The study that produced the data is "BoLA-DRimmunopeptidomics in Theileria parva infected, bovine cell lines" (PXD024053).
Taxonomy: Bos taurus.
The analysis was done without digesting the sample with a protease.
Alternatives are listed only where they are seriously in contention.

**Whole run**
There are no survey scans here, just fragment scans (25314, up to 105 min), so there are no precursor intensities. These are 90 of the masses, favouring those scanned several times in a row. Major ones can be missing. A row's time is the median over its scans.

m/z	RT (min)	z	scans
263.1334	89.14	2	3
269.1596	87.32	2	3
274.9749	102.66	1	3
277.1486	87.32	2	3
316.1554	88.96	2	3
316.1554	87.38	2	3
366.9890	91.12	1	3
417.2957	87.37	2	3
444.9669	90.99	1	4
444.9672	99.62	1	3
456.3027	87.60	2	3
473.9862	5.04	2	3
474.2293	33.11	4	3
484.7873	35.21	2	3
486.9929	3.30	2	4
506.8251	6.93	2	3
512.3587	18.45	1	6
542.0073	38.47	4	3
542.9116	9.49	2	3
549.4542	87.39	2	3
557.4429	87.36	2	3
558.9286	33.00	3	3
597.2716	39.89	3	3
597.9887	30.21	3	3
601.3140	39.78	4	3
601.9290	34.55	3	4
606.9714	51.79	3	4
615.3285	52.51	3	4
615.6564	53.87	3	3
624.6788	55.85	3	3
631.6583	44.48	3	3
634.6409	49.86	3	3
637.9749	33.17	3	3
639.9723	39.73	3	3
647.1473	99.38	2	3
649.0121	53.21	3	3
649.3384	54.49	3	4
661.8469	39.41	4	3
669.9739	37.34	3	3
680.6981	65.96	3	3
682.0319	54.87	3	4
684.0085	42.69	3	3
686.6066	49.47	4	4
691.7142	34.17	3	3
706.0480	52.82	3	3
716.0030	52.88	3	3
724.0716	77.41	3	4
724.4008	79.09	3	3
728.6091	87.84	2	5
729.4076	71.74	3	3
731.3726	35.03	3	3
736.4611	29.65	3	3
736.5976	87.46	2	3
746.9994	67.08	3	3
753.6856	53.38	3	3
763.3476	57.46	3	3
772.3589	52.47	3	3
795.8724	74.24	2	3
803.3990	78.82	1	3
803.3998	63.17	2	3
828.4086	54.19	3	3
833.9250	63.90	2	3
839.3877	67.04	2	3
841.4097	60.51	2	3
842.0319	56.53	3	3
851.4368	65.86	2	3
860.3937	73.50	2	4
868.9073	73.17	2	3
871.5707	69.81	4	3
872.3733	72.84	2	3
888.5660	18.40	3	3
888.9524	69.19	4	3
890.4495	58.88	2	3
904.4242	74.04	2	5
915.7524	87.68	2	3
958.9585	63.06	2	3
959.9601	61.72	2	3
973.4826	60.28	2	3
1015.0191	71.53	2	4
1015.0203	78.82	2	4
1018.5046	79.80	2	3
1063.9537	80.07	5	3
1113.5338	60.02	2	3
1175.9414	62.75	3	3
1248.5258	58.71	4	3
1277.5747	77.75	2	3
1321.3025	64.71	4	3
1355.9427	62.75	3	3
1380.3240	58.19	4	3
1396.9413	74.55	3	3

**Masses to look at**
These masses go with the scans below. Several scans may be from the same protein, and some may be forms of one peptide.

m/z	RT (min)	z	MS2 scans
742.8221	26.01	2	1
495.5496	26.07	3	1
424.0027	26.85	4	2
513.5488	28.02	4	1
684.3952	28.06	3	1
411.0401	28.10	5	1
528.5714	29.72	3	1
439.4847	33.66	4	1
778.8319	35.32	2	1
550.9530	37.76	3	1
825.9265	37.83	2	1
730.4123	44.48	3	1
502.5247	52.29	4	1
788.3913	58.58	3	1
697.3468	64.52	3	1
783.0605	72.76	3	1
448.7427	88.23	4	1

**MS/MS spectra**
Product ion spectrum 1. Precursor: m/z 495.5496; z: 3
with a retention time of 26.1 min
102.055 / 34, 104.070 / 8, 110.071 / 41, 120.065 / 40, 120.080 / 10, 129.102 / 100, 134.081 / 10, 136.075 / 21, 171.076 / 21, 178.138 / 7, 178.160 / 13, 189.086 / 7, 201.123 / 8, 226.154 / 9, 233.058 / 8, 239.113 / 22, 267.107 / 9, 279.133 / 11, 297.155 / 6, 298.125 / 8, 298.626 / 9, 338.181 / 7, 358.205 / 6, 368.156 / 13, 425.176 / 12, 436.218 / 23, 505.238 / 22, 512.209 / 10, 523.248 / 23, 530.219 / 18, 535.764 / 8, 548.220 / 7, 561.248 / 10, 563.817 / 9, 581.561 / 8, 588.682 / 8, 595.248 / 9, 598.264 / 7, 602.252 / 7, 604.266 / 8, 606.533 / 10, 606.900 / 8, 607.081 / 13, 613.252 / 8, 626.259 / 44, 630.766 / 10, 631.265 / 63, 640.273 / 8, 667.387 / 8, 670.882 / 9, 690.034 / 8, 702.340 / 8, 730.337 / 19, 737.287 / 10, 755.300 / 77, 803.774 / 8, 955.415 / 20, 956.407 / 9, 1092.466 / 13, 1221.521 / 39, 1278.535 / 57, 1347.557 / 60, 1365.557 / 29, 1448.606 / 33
Marked peaks: 120.065 (y1 +T), 530.219 (y5), 631.265 (y6 +T), 730.337 (y7 +V), 436.218 (b4), 523.248 (b5 +S), 626.259 (b6 +C), 755.300 (b7 +E), 955.415 (b9 +VT), 1092.466 (b10 +H), 1221.521 (b11 +E), 1278.535 (b12 +G), 1365.557 (b13 +S), 102.055 (y1-H2O), 189.086 (y2-H2O), 512.209 (y5-H2O), 613.252 (y6-H2O), 505.238 (b5-H2O), 737.287 (b7-H2O), 602.252 (b11-H2O++), 630.766 (b12-H2O++), 1347.557 (b13-H2O), 598.264 (a6), 201.123 (VT internal), 233.058 (CE internal), 239.113 (TH internal), 267.107 (HE internal), 338.181 (VTH internal), 368.156 (THE internal), 425.176 (THEG internal), 110.071 (immonium H), 136.075 (immonium Y)
Peptide call: KGSYSCEVTHEGST
Est. probability: 99%
Other candidates: none close
Protein: Ig-like domain-containing protein (A5PK72)

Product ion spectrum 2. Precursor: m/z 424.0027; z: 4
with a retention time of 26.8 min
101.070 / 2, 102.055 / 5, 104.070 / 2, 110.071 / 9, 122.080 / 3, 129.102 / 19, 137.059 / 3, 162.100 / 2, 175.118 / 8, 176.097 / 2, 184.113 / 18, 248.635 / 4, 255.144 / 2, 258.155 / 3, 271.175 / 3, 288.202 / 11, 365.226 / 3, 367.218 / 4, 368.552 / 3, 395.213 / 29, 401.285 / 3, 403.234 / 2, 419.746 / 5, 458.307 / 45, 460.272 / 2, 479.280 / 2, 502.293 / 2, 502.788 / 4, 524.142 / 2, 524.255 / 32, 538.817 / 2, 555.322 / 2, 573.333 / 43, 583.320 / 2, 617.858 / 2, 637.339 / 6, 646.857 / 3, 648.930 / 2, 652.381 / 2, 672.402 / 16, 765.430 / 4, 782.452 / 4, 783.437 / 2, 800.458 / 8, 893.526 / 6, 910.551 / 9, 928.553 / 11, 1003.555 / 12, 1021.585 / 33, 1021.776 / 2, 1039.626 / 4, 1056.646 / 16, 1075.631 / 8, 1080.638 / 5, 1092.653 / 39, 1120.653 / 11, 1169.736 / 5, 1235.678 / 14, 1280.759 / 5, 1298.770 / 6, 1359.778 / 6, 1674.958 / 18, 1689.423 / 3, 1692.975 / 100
Marked peaks: 175.118 (y1 +R), 288.202 (y2 +I), 401.285 (y3 +L), 458.307 (y4 +G), 573.333 (y5 +D), 672.402 (y6 +V), 800.458 (y7 +Q), 928.553 (y8 +K), 1056.646 (y9 +K), 1169.736 (y10 +I), 1298.770 (y11 +E), 479.280 (y12+++ +H), 258.155 (b2 +RT), 395.213 (b3 +H), 524.255 (b4 +E), 637.339 (b5 +I), 765.430 (b6 +K), 893.526 (b7 +K), 1021.585 (b8 +Q), 1120.653 (b9 +V), 1235.678 (b10 +D), 646.857 (b11++ +G), 271.175 (y2-NH3), 555.322 (y5-H2O), 782.452 (y7-H2O), 783.437 (y7-NH3), 910.551 (y8-H2O), 1039.626 (y9-NH3), 1280.759 (y11-H2O), 502.293 (b8-H2O++), 502.788 (b8-NH3++), 367.218 (a3), 1092.653 (a9), 419.746 (p-NH3++++), 1692.975 (p), 101.070 (immonium Q), 102.055 (immonium E), 110.071 (immonium H)
Peptide call: RTHEIKKQVDGLIR
Est. probability: 99%
Other candidates: none close
Protein: WASH complex subunit 2A (WASHC2A, F1MTG3)

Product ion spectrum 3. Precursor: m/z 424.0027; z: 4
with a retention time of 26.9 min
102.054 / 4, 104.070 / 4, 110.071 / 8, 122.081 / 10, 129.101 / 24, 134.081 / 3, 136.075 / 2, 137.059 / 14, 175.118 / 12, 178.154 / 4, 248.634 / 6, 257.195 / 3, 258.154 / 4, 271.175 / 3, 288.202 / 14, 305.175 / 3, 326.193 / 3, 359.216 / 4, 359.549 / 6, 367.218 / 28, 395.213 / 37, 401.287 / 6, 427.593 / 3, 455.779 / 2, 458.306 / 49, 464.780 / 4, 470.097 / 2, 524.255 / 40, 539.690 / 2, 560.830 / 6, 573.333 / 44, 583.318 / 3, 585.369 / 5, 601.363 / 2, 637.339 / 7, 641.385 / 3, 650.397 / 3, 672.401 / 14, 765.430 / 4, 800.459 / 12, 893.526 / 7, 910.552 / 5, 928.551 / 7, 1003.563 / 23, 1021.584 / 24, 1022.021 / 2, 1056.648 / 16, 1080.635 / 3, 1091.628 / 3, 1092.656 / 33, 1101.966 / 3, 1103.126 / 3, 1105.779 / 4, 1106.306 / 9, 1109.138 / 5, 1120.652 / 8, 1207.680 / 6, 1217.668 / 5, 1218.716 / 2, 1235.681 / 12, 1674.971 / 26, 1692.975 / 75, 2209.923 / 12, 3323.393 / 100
Same precursor as scan 2 and at about the same time. The peaks in common include that scan's y2, y3, y4, y5, y6, y7, y8 and y9.
Marked peaks: 175.118 (y1 +R), 288.202 (y2 +I), 401.287 (y3 +L), 458.306 (y4 +G), 573.333 (y5 +D), 672.401 (y6 +V), 800.459 (y7 +Q), 928.551 (y8 +K), 464.780 (y8++), 1056.648 (y9 +K), 585.369 (y10++ +I), 258.154 (b2 +RT), 395.213 (b3 +H), 524.255 (b4 +E), 637.339 (b5 +I), 765.430 (b6 +K), 893.526 (b7 +K), 1021.584 (b8 +Q), 1120.652 (b9 +V), 560.830 (b9++), 1235.681 (b10 +D), 271.175 (y2-NH3), 455.779 (y8-H2O++), 1217.668 (b10-H2O), 367.218 (a3), 1092.656 (a9), 1207.680 (a10), 1692.975 (p), 257.195 (KK internal), 102.054 (immonium E), 110.071 (immonium H)
Peptide call: RTHEIKKQVDGLIR
Est. probability: 99%
Other candidates: none close
Protein: WASH complex subunit 2A (WASHC2A, F1MTG3)

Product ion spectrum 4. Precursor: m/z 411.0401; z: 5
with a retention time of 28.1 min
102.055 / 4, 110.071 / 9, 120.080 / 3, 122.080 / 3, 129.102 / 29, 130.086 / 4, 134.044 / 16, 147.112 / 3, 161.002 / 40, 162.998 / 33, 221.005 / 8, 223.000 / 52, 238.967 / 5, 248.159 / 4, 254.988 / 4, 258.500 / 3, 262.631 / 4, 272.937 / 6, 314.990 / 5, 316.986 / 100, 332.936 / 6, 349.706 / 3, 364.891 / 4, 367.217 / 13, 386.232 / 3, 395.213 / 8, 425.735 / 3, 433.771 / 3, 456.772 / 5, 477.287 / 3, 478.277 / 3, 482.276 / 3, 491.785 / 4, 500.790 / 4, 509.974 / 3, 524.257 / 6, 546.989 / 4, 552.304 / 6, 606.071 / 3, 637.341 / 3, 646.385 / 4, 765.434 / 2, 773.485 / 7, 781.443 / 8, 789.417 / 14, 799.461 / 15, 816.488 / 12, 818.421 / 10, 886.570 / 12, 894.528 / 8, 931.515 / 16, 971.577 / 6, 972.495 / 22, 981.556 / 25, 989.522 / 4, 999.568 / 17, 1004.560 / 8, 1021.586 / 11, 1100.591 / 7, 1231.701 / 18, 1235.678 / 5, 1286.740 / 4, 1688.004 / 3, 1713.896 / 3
Relative to scan 2, this peptide measures about 358.18 Da heavier. Shared peaks include that scan's b3, b4, b5, b6, b8 and b10. Moved by the same mass: scan 2's y2 to 646.385 (y5 here), y4 to 816.488 (y7 here), y5 to 931.515 (y8 here), y8 to 1286.740 (y11 here).
Marked peaks: 147.112 (y1 +K), 248.159 (y2 +T), 646.385 (y5 +IRE), 816.488 (y7 +GL), 931.515 (y8 +D), 1286.740 (y11 +KQV), 509.974 (y13+++ +IK), 395.213 (b3 +RTH), 524.257 (b4 +E), 262.631 (b4++), 637.341 (b5 +I), 765.434 (b6 +K), 1021.586 (b8 +KQ), 1235.678 (b10 +VD), 129.102 (y1-H2O), 130.086 (y1-NH3), 799.461 (y7-NH3), 1004.560 (b8-NH3), 367.217 (a3), 102.055 (immonium E), 110.071 (immonium H)
Peptide call: RTHEIKKQVDGLIRETK
Est. probability: 99%
Other candidates: none close
Protein: WASH complex subunit 2A (WASHC2A, F1MTG3)

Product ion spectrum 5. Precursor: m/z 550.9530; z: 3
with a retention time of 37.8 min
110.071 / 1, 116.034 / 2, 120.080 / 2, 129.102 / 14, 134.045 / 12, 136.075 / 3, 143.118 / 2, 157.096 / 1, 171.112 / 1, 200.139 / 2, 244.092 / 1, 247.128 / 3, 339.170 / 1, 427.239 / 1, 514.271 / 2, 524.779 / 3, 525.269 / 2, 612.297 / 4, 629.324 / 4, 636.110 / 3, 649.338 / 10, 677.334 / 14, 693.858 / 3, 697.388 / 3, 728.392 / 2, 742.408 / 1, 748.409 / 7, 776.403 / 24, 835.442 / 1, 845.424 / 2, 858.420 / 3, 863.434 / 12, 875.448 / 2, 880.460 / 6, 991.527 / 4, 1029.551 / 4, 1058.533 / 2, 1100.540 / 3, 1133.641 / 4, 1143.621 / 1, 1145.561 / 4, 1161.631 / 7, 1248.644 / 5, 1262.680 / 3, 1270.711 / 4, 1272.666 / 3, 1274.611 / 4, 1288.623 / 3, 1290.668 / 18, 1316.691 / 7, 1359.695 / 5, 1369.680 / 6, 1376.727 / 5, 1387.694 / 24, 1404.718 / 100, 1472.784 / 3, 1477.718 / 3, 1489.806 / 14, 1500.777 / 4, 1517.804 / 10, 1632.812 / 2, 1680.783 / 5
Marked peaks: 134.045 (y1 +D), 247.128 (y2 +I), 875.448 (y8), 157.096 (b2 +GV), 427.239 (b4 +NR), 514.271 (b5 +S), 677.334 (b6 +Y), 339.170 (b6++), 776.403 (b7 +V), 863.434 (b8 +S), 991.527 (b9 +K), 524.779 (b10++ +G), 1161.631 (b11 +L), 1290.668 (b12 +E), 1404.718 (b13 +N), 1517.804 (b14 +I), 116.034 (y1-H2O), 858.420 (y8-NH3), 1477.718 (y13-NH3), 845.424 (b8-H2O), 1143.621 (b11-H2O), 1272.666 (b12-H2O), 1387.694 (b13-NH3), 693.858 (b13-H2O++), 1500.777 (b14-NH3), 129.102 (a2), 649.338 (a6), 748.409 (a7), 835.442 (a8), 1133.641 (a11), 1262.680 (a12), 1376.727 (a13), 1489.806 (a14), 143.118 (GL-CO internal), 171.112 (GL internal), 244.092 (EN internal), 136.075 (immonium Y)
Peptide call: GVNRSYVSKGLENID
Est. probability: 99%
Other candidates: none close
Protein: NADH dehydrogenase [ubiquinone] 1 alpha subcomplex subunit 1 (NDUFA1, Q02377)

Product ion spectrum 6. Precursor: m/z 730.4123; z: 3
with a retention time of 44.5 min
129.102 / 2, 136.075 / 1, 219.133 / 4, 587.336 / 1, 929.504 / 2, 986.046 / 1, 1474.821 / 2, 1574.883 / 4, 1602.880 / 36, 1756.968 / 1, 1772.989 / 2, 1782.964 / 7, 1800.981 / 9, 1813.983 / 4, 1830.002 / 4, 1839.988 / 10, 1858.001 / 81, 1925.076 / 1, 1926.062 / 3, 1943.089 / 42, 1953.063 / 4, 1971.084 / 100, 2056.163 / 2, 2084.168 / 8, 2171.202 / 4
Marked peaks: 219.133 (y2 +LS), 587.336 (y6), 1474.821 (b12), 1602.880 (b13 +Q), 1800.981 (b15 +PT), 1858.001 (b16 +G), 929.504 (b16++), 1971.084 (b17 +L), 986.046 (b17++), 2084.168 (b18 +L), 1782.964 (b15-H2O), 1839.988 (b16-H2O), 1953.063 (b17-H2O), 1574.883 (a13), 1772.989 (a15), 1830.002 (a16), 1943.089 (a17), 2056.163 (a18), 136.075 (immonium Y)
Peptide call: IYFRNQKGRPTLQPTGLLS
Est. probability: 90%
Other candidates: none close
Protein: DR-beta chain (Q30263)

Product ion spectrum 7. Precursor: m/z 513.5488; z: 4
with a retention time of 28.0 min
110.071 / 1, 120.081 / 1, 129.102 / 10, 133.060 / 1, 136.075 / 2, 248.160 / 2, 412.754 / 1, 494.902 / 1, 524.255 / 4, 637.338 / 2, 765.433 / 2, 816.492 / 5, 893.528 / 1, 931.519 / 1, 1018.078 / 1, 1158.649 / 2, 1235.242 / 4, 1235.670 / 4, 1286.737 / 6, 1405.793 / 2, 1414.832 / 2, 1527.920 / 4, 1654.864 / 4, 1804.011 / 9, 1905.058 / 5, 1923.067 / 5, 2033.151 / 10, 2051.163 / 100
The same neutral mass as scan 4, at another charge and at about the same time. The peaks in common include that scan's b4, b5, b6, b10, y2, y7, y8 and y11.
Marked peaks: 248.160 (y2 +TK), 816.492 (y7), 931.519 (y8 +D), 1158.649 (y10 +QV), 1286.737 (y11 +K), 1414.832 (y12 +K), 1527.920 (y13 +I), 524.255 (b4), 637.338 (b5 +I), 765.433 (b6 +K), 893.528 (b7 +K), 1235.670 (b10 +QVD), 1405.793 (b12 +GL), 1804.011 (b15 +IRE), 1905.058 (b16 +T), 129.102 (y1-H2O), 2051.163 (p), 110.071 (immonium H)
Peptide call: RTHEIKKQVDGLIRETK
Est. probability: 99%
Other candidates: none close
Protein: WASH complex subunit 2A (WASHC2A, F1MTG3)

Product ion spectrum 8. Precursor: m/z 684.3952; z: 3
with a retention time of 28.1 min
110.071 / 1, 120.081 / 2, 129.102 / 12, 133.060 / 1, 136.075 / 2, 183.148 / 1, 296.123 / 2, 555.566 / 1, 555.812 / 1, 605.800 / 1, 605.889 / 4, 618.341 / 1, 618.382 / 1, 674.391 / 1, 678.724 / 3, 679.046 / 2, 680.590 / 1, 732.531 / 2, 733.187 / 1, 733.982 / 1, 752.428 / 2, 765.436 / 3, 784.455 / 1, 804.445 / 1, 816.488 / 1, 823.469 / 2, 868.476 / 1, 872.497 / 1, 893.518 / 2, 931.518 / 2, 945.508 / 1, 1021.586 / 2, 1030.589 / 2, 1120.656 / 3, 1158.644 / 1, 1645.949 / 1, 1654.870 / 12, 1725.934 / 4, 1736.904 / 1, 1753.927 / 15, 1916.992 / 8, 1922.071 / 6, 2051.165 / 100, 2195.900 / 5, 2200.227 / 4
The same neutral mass as scan 4, at another charge and at about the same time. Shared peaks include that scan's b6, b8, y7 and y8.
Marked peaks: 816.488 (y7), 931.518 (y8 +D), 1030.589 (y9 +V), 1158.644 (y10 +Q), 765.436 (b6), 893.518 (b7 +K), 1021.586 (b8 +Q), 1120.656 (b9 +V), 618.341 (b10++ +D), 129.102 (y1-H2O), 678.724 (p-NH3+++), 2051.165 (p), 110.071 (immonium H)
Peptide call: RTHEIKKQVDGLIRETK
Est. probability: 90%
Other candidates: none close
Protein: WASH complex subunit 2A (WASHC2A, F1MTG3)

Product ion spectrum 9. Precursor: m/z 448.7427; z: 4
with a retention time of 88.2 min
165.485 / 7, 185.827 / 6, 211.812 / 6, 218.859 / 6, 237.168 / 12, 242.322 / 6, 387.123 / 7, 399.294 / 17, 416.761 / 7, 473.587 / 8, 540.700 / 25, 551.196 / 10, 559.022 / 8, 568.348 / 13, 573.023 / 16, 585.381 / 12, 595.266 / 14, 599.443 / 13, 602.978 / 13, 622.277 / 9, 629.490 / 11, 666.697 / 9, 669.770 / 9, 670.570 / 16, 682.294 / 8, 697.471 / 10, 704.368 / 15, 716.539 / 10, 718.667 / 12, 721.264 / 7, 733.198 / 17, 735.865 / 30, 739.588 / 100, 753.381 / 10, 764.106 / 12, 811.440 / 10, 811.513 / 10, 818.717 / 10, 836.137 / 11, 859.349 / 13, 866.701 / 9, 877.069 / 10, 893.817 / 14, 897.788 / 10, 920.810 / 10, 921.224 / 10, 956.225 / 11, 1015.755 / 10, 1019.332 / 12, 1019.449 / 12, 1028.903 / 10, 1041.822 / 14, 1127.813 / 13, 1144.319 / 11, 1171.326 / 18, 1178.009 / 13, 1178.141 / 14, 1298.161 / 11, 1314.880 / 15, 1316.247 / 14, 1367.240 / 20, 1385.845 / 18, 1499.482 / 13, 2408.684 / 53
Marked peaks: none
Peptide call: unassigned

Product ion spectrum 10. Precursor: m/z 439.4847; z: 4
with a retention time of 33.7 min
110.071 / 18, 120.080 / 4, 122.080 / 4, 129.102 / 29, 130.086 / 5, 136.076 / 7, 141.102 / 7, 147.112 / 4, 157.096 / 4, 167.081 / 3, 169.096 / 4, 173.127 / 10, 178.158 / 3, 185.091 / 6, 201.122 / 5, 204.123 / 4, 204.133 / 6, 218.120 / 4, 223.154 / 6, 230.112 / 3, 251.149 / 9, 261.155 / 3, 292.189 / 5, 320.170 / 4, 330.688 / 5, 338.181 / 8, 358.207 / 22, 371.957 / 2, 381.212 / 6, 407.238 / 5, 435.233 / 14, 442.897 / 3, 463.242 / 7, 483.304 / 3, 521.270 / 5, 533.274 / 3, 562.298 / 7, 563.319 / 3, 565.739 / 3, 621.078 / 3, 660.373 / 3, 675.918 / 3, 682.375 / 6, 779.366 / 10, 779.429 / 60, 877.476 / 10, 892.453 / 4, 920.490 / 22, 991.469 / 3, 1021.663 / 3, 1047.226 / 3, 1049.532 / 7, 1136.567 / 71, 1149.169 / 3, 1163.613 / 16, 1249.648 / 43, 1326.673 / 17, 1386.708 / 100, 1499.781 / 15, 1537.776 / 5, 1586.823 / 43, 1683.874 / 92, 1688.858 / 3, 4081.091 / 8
Marked peaks: 147.112 (y1 +K), 204.133 (y2 +G), 261.155 (y3 +G), 358.207 (y4 +P), 521.270 (y5 +Y), 920.490 (y9), 1049.532 (y10 +E), 1136.567 (y11 +S), 1249.648 (y12 +I), 1386.708 (y13 +H), 1499.781 (y14 +I), 1586.823 (y15 +S), 1683.874 (y16 +P), 169.096 (b2 +AP), 129.102 (y1-H2O), 130.086 (y1-NH3), 141.102 (a2), 157.096 (GV internal), 167.081 (PS-H2O internal), 173.127 (SI-CO internal), 185.091 (PS internal), 201.122 (SI internal), 223.154 (IH-CO internal), 251.149 (IH internal), 320.170 (SIH-H2O internal), 338.181 (SIH internal), 435.233 (PSIH internal), 110.071 (immonium H), 136.076 (immonium Y)
Peptide call: APSIHISESRGVYPGGK
Est. probability: 99%
Other candidates: none close
Protein: Phosphodiesterase (PDE8A, A0A3Q1M3R2)

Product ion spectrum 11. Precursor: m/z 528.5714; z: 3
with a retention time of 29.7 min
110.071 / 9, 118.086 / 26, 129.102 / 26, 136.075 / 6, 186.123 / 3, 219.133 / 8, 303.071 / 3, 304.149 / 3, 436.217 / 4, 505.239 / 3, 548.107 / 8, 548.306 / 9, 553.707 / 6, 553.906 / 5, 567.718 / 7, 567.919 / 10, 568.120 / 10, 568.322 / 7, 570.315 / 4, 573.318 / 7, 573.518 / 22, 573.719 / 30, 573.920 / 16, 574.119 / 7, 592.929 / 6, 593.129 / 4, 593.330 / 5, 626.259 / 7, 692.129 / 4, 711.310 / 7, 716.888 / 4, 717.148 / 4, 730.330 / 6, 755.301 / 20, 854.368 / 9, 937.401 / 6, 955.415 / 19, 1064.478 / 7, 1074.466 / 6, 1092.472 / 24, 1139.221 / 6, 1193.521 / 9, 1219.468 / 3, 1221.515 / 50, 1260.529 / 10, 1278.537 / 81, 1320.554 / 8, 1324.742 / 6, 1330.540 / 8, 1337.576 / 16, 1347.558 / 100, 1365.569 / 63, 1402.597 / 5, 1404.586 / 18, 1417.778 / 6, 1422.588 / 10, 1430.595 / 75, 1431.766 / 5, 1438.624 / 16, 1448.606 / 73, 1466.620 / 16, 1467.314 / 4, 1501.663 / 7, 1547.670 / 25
Relative to scan 1, this peptide measures about 99.07 Da heavier. The peaks in common include scan 1's b4, b6, b7, b9, b10, b11, b12 and b13. Shifted by that mass: scan 1's y1 to 219.133 (y2 here), y6 to 730.330 (y7 here).
Marked peaks: 118.086 (y1 +V), 219.133 (y2 +T), 730.330 (y7), 186.123 (b2 +KG), 436.217 (b4 +SY), 626.259 (b6 +SC), 755.301 (b7 +E), 854.368 (b8 +V), 955.415 (b9 +T), 1092.472 (b10 +H), 1221.515 (b11 +E), 1278.537 (b12 +G), 1365.569 (b13 +S), 1466.620 (b14 +T), 505.239 (b5-H2O), 937.401 (b9-H2O), 1074.466 (b10-H2O), 1260.529 (b12-H2O), 1347.558 (b13-H2O), 1448.606 (b14-H2O), 1064.478 (a10), 1193.521 (a11), 1337.576 (a13), 1438.624 (a14), 110.071 (immonium H), 136.075 (immonium Y)
Peptide call: KGSYSCEVTHEGSTV
Est. probability: 99%
Other candidates: none close
Protein: Ig-like domain-containing protein (A5PK72)

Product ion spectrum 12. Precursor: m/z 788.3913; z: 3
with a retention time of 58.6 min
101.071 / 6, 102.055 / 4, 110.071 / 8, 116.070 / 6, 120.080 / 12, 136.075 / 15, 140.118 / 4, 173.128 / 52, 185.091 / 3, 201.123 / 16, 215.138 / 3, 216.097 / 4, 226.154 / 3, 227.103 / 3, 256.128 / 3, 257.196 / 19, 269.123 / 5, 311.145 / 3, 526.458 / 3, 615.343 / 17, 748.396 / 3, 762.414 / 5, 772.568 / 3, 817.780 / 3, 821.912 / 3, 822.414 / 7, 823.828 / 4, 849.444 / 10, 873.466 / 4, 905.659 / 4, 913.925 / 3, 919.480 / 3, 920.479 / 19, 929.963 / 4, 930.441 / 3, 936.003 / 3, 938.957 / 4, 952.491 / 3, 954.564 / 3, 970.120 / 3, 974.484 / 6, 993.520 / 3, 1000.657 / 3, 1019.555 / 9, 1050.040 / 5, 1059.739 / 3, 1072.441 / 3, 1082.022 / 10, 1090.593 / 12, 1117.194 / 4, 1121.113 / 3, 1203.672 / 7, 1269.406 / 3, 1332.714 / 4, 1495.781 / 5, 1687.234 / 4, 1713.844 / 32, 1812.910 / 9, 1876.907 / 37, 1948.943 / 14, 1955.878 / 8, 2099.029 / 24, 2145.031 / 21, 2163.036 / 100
Marked peaks: 615.343 (y5), 762.414 (y6 +F), 849.444 (y7 +S), 920.479 (y8 +A), 1019.555 (y9 +V), 1090.593 (y10 +A), 1203.672 (y11 +L), 1332.714 (y12 +E), 1495.781 (y13 +Y), 748.396 (y13++), 821.912 (y14++ +M(+15.99)), 1713.844 (y15 +A), 1876.907 (y16 +Y), 938.957 (y16++), 974.484 (y17++ +A), 2163.036 (y20 +GGT), 1082.022 (y20++), 201.123 (b2 +TV), 1812.910 (y16-CH4SO), 929.963 (y16-H2O++), 930.441 (y16-NH3++), 2099.029 (y20-CH4SO), 2145.031 (y20-H2O), 173.128 (a2), 216.097 (GGT internal), 226.154 (PK internal), 257.196 (KK internal), 101.071 (immonium Q), 102.055 (immonium E), 120.080 (immonium F), 136.075 (immonium Y)
Peptide call: TVGGTAYAM(+15.99)YELAVASFPKKQD
Est. probability: 99%
Other candidates: none close
Protein: Cytochrome c oxidase subunit 7A2, mitochondrial (COX7A2, P13184)

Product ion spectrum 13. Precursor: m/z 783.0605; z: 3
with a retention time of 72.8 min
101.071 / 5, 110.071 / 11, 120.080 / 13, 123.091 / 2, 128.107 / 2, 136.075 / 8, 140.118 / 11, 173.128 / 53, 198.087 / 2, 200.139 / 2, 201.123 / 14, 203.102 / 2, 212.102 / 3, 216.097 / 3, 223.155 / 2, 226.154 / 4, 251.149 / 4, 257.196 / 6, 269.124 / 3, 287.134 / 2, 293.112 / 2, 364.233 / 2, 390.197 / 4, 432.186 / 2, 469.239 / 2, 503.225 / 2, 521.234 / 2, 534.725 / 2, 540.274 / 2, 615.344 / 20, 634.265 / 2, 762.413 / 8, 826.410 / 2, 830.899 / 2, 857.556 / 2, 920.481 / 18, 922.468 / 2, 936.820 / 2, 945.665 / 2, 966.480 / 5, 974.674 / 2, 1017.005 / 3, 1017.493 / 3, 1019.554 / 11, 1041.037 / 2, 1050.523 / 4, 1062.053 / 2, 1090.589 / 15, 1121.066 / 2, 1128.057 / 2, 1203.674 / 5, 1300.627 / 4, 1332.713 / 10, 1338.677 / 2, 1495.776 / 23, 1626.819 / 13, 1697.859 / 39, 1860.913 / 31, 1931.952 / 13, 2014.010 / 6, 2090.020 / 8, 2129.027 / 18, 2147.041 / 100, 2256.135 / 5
Relative to scan 12, this peptide measures about 15.99 Da lighter. The peaks in common include scan 12's y5, y6, y8, y9, y10, y11, y12 and y13. Shifted by that mass, divided by the ion's charge: scan 12's y15 to 1697.859, y16 to 1860.913, y17++ to 966.480, y20 to 2147.041.
Marked peaks: 390.197 (y3 +KQD), 615.344 (y5 +PK), 762.413 (y6 +F), 920.481 (y8 +AS), 1019.554 (y9 +V), 1090.589 (y10 +A), 1203.674 (y11 +L), 1332.713 (y12 +E), 1495.776 (y13 +Y), 1626.819 (y14 +M), 1697.859 (y15 +A), 1860.913 (y16 +Y), 1931.952 (y17 +A), 966.480 (y17++), 1017.005 (y18++ +T), 2090.020 (y19 +G), 2147.041 (y20 +G), 201.123 (b2 +TV), 2129.027 (y20-H2O), 469.239 (b6-H2O), 173.128 (a2), 198.087 (GGT-H2O internal), 216.097 (GGT internal), 226.154 (PK internal), 257.196 (KK internal), 287.134 (GGTA internal), 293.112 (YE internal), 101.071 (immonium Q), 120.080 (immonium F), 136.075 (immonium Y)
Peptide call: TVGGTAYAMYELAVASFPKKQD
Est. probability: 99%
Other candidates: none close
Protein: Cytochrome c oxidase subunit 7A2, mitochondrial (COX7A2, P13184)

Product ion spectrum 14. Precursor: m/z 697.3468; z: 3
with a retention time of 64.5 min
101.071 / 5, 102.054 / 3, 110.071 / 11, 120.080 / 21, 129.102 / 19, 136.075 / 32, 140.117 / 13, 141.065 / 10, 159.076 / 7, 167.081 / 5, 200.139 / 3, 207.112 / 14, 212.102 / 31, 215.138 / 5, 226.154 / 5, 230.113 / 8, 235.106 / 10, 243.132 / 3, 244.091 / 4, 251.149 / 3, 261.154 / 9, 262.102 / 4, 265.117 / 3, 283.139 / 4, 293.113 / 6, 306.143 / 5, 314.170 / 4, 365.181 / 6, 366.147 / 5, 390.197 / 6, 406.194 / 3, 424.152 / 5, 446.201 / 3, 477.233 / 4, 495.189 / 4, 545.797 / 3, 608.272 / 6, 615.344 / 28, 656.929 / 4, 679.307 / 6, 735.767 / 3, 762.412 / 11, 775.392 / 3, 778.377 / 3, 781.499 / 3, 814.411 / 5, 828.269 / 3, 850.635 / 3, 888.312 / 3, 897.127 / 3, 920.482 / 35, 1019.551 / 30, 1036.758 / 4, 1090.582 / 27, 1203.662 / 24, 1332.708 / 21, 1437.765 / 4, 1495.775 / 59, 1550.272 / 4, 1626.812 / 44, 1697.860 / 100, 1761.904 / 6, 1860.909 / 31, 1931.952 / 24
Against scan 13, this peptide measures about 257.14 Da lighter. Shared peaks include scan 13's y10, y11, y12, y13, y14, y15, y16 and y17.
Marked peaks: 262.102 (y2 +QD), 390.197 (y3 +K), 615.344 (y5 +PK), 762.412 (y6 +F), 920.482 (y8 +AS), 1019.551 (y9 +V), 1090.582 (y10 +A), 545.797 (y10++), 1203.662 (y11 +L), 1332.708 (y12 +E), 1495.775 (y13 +Y), 1626.812 (y14 +M), 1697.860 (y15 +A), 1860.909 (y16 +Y), 1931.952 (y17 +A), 159.076 (b2 +GT), 230.113 (b3 +A), 244.091 (y2-H2O), 141.065 (b2-H2O), 212.102 (b3-H2O), 446.201 (b5-H2O), 207.112 (AY-CO internal), 215.138 (EL-CO internal), 226.154 (PK internal), 235.106 (AY internal), 243.132 (EL internal), 265.117 (YE-CO internal), 293.113 (YE internal), 306.143 (AYA internal), 314.170 (ELA internal), 366.147 (YAM internal), 406.194 (YEL internal), 424.152 (MYE internal), 477.233 (YELA internal), 495.189 (AMYE internal), 101.071 (immonium Q), 102.054 (immonium E), 120.080 (immonium F), 136.075 (immonium Y)
Peptide call: GTAYAMYELAVASFPKKQD
Est. probability: 99%
Other candidates: none close
Protein: Cytochrome c oxidase subunit 7A2, mitochondrial (COX7A2, P13184)

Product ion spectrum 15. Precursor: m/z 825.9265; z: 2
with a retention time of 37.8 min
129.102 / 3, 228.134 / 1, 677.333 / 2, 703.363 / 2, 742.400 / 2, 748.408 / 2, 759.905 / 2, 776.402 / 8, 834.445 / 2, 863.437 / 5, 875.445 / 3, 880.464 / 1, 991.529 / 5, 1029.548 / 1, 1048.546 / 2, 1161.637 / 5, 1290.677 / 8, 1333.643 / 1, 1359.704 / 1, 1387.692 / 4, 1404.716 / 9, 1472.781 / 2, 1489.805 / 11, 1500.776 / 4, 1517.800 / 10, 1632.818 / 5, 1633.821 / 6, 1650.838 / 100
Same neutral mass as scan 5, in a different charge state and at about the same time. Recurring here: that scan's b7, b8, b9, b11, b12, b13, b14 and y8.
Marked peaks: 875.445 (y8), 677.333 (b6), 776.402 (b7 +V), 863.437 (b8 +S), 991.529 (b9 +K), 1048.546 (b10 +G), 1161.637 (b11 +L), 1290.677 (b12 +E), 1404.716 (b13 +N), 1517.800 (b14 +I), 1387.692 (b13-NH3), 1500.776 (b14-NH3), 129.102 (a2), 748.408 (a7), 1489.805 (a14), 1650.838 (p)
Peptide call: GVNRSYVSKGLENID
Est. probability: 99%
Other candidates: none close
Protein: NADH dehydrogenase [ubiquinone] 1 alpha subcomplex subunit 1 (NDUFA1, Q02377)

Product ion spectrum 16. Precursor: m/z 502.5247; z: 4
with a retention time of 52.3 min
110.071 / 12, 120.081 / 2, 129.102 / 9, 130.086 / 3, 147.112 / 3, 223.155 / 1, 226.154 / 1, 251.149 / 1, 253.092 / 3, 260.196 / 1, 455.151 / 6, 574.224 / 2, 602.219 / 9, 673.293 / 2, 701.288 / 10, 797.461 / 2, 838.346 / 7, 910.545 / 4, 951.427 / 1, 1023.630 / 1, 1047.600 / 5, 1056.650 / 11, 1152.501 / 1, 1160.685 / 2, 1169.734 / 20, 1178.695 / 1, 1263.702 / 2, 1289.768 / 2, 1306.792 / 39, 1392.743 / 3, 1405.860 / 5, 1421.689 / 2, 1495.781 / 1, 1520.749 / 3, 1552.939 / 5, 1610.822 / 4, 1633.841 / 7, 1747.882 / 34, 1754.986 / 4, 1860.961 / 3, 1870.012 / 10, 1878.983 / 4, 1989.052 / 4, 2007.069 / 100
Marked peaks: 147.112 (y1 +K), 260.196 (y2 +L), 1056.650 (y9), 1169.734 (y10 +L), 1306.792 (y11 +H), 1405.860 (y12 +V), 1552.939 (y13 +F), 1754.986 (y15 +SD), 1870.012 (y16 +D), 253.092 (b2 +HD), 455.151 (b4 +SD), 602.219 (b5 +F), 701.288 (b6 +V), 838.346 (b7 +H), 951.427 (b8 +L), 1152.501 (b10 +SN), 1421.689 (b12 +LR), 1520.749 (b13 +V), 1633.841 (b14 +L), 1747.882 (b15 +N), 1860.961 (b16 +L), 129.102 (y1-H2O), 130.086 (y1-NH3), 1289.768 (y11-NH3), 574.224 (a5), 673.293 (a6), 2007.069 (p), 223.155 (HL-CO internal), 251.149 (HL internal), 110.071 (immonium H), 120.081 (immonium F)
Peptide call: HDSDFVHLSNLRVLNLK
Est. probability: 99%
Other candidates: none close
Protein: Toll-like receptor 9 (TLR9, Q5I2M5)

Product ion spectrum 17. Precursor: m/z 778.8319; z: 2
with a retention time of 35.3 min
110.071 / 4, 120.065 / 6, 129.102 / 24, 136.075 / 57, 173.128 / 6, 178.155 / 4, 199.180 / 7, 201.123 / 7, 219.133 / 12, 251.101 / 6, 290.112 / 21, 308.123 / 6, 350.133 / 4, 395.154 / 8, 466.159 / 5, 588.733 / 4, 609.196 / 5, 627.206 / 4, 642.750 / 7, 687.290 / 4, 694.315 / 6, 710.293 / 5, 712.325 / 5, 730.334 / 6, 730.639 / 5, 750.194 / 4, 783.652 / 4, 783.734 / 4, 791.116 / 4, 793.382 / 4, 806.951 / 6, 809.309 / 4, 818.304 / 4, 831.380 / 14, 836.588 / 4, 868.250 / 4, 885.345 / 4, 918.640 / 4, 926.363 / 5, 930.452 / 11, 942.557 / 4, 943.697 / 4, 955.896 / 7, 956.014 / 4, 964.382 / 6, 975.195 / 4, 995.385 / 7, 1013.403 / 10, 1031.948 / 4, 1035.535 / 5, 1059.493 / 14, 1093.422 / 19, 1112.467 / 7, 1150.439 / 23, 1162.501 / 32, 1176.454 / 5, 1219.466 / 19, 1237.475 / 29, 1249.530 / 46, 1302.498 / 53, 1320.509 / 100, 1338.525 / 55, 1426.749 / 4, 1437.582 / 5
Marked peaks: 120.065 (y1 +T), 219.133 (y2 +V), 730.334 (y7), 831.380 (y8 +T), 930.452 (y9 +V), 1059.493 (y10 +E), 1162.501 (y11 +C), 1249.530 (y12 +S), 308.123 (b3 +GSY), 395.154 (b4 +S), 627.206 (b6 +CE), 964.382 (b9 +VTH), 1093.422 (b10 +E), 1150.439 (b11 +G), 1237.475 (b12 +S), 1338.525 (b13 +T), 1437.582 (b14 +V), 201.123 (y2-H2O), 712.325 (y7-H2O), 290.112 (b3-H2O), 609.196 (b6-H2O), 809.309 (b8-H2O), 1219.466 (b12-H2O), 1320.509 (b13-H2O), 710.293 (b14-H2O++), 251.101 (SY internal), 110.071 (immonium H), 136.075 (immonium Y)
Peptide call: GSYSCEVTHEGSTVT
Est. probability: 99%
Other candidates: none close
Protein: Ig-like domain-containing protein (A5PK72)

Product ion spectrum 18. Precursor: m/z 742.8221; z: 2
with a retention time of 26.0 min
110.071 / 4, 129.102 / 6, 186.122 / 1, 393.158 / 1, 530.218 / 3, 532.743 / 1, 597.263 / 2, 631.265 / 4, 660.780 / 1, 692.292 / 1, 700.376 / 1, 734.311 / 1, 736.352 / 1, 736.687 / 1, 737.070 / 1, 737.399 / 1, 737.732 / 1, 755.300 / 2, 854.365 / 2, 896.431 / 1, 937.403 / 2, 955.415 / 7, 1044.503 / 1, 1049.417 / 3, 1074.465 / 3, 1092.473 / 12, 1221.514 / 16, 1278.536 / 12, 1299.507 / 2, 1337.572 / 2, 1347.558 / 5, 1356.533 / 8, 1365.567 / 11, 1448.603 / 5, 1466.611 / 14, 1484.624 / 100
Same neutral mass as scan 1, at another charge and at about the same time. The peaks in common include that scan's b7, b9, b10, b11, b12, b13, y5 and y6.
Marked peaks: 393.158 (y4), 530.218 (y5 +H), 631.265 (y6 +T), 1049.417 (y10), 1299.507 (y12 +SY), 1356.533 (y13 +G), 186.122 (b2 +KG), 755.300 (b7), 854.365 (b8 +V), 955.415 (b9 +T), 1092.473 (b10 +H), 1221.514 (b11 +E), 1278.536 (b12 +G), 1365.567 (b13 +S), 937.403 (b9-H2O), 1074.465 (b10-H2O), 1347.558 (b13-H2O), 1337.572 (a13), 1484.624 (p), 110.071 (immonium H)
Peptide call: KGSYSCEVTHEGST
Est. probability: 99%
Other candidates: none close
Protein: Ig-like domain-containing protein (A5PK72)

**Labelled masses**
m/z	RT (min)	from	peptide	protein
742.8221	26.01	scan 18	KGSYSCEVTHEGST	Ig-like domain-containing protein (A5PK72)
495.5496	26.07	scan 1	KGSYSCEVTHEGST	Ig-like domain-containing protein (A5PK72)
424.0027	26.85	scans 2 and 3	RTHEIKKQVDGLIR	WASHC2A
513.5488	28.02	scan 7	RTHEIKKQVDGLIRETK	WASHC2A
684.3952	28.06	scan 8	RTHEIKKQVDGLIRETK	WASHC2A
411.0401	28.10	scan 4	RTHEIKKQVDGLIRETK	WASHC2A
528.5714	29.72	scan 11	KGSYSCEVTHEGSTV	Ig-like domain-containing protein (A5PK72)
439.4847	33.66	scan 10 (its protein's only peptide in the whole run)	APSIHISESRGVYPGGK	PDE8A (rests on one peptide)
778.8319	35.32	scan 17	GSYSCEVTHEGSTVT	Ig-like domain-containing protein (A5PK72)
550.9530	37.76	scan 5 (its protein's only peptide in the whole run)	GVNRSYVSKGLENID	NDUFA1 (rests on one peptide)
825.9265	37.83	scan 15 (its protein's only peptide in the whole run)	GVNRSYVSKGLENID	NDUFA1 (rests on one peptide)
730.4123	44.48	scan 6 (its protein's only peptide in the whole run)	IYFRNQKGRPTLQPTGLLS	DR-beta chain (Q30263) (rests on one peptide)
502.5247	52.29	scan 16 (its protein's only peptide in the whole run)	HDSDFVHLSNLRVLNLK	TLR9 (rests on one peptide)
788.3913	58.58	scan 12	TVGGTAYAM(+15.99)YELAVASFPKKQD	COX7A2
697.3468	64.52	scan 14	GTAYAMYELAVASFPKKQD	COX7A2
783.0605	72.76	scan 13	TVGGTAYAMYELAVASFPKKQD	COX7A2
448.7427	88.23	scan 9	no label	-

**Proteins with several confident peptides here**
- Scans 1, 11, 17 and 18: 3 peptides of Ig-like domain-containing protein (A5PK72). These scans cover residues 212-227 of its 236 residues.
- Scans 2, 3, 4, 7 and 8: 2 peptides of WASH complex subunit 2A (WASHC2A, F1MTG3). These scans cover residues 57-73 of its 1333 residues.
- Scans 12, 13 and 14: 2 peptides of Cytochrome c oxidase subunit 7A2, mitochondrial (COX7A2, P13184). These scans cover residues 62-83 of its 83 residues.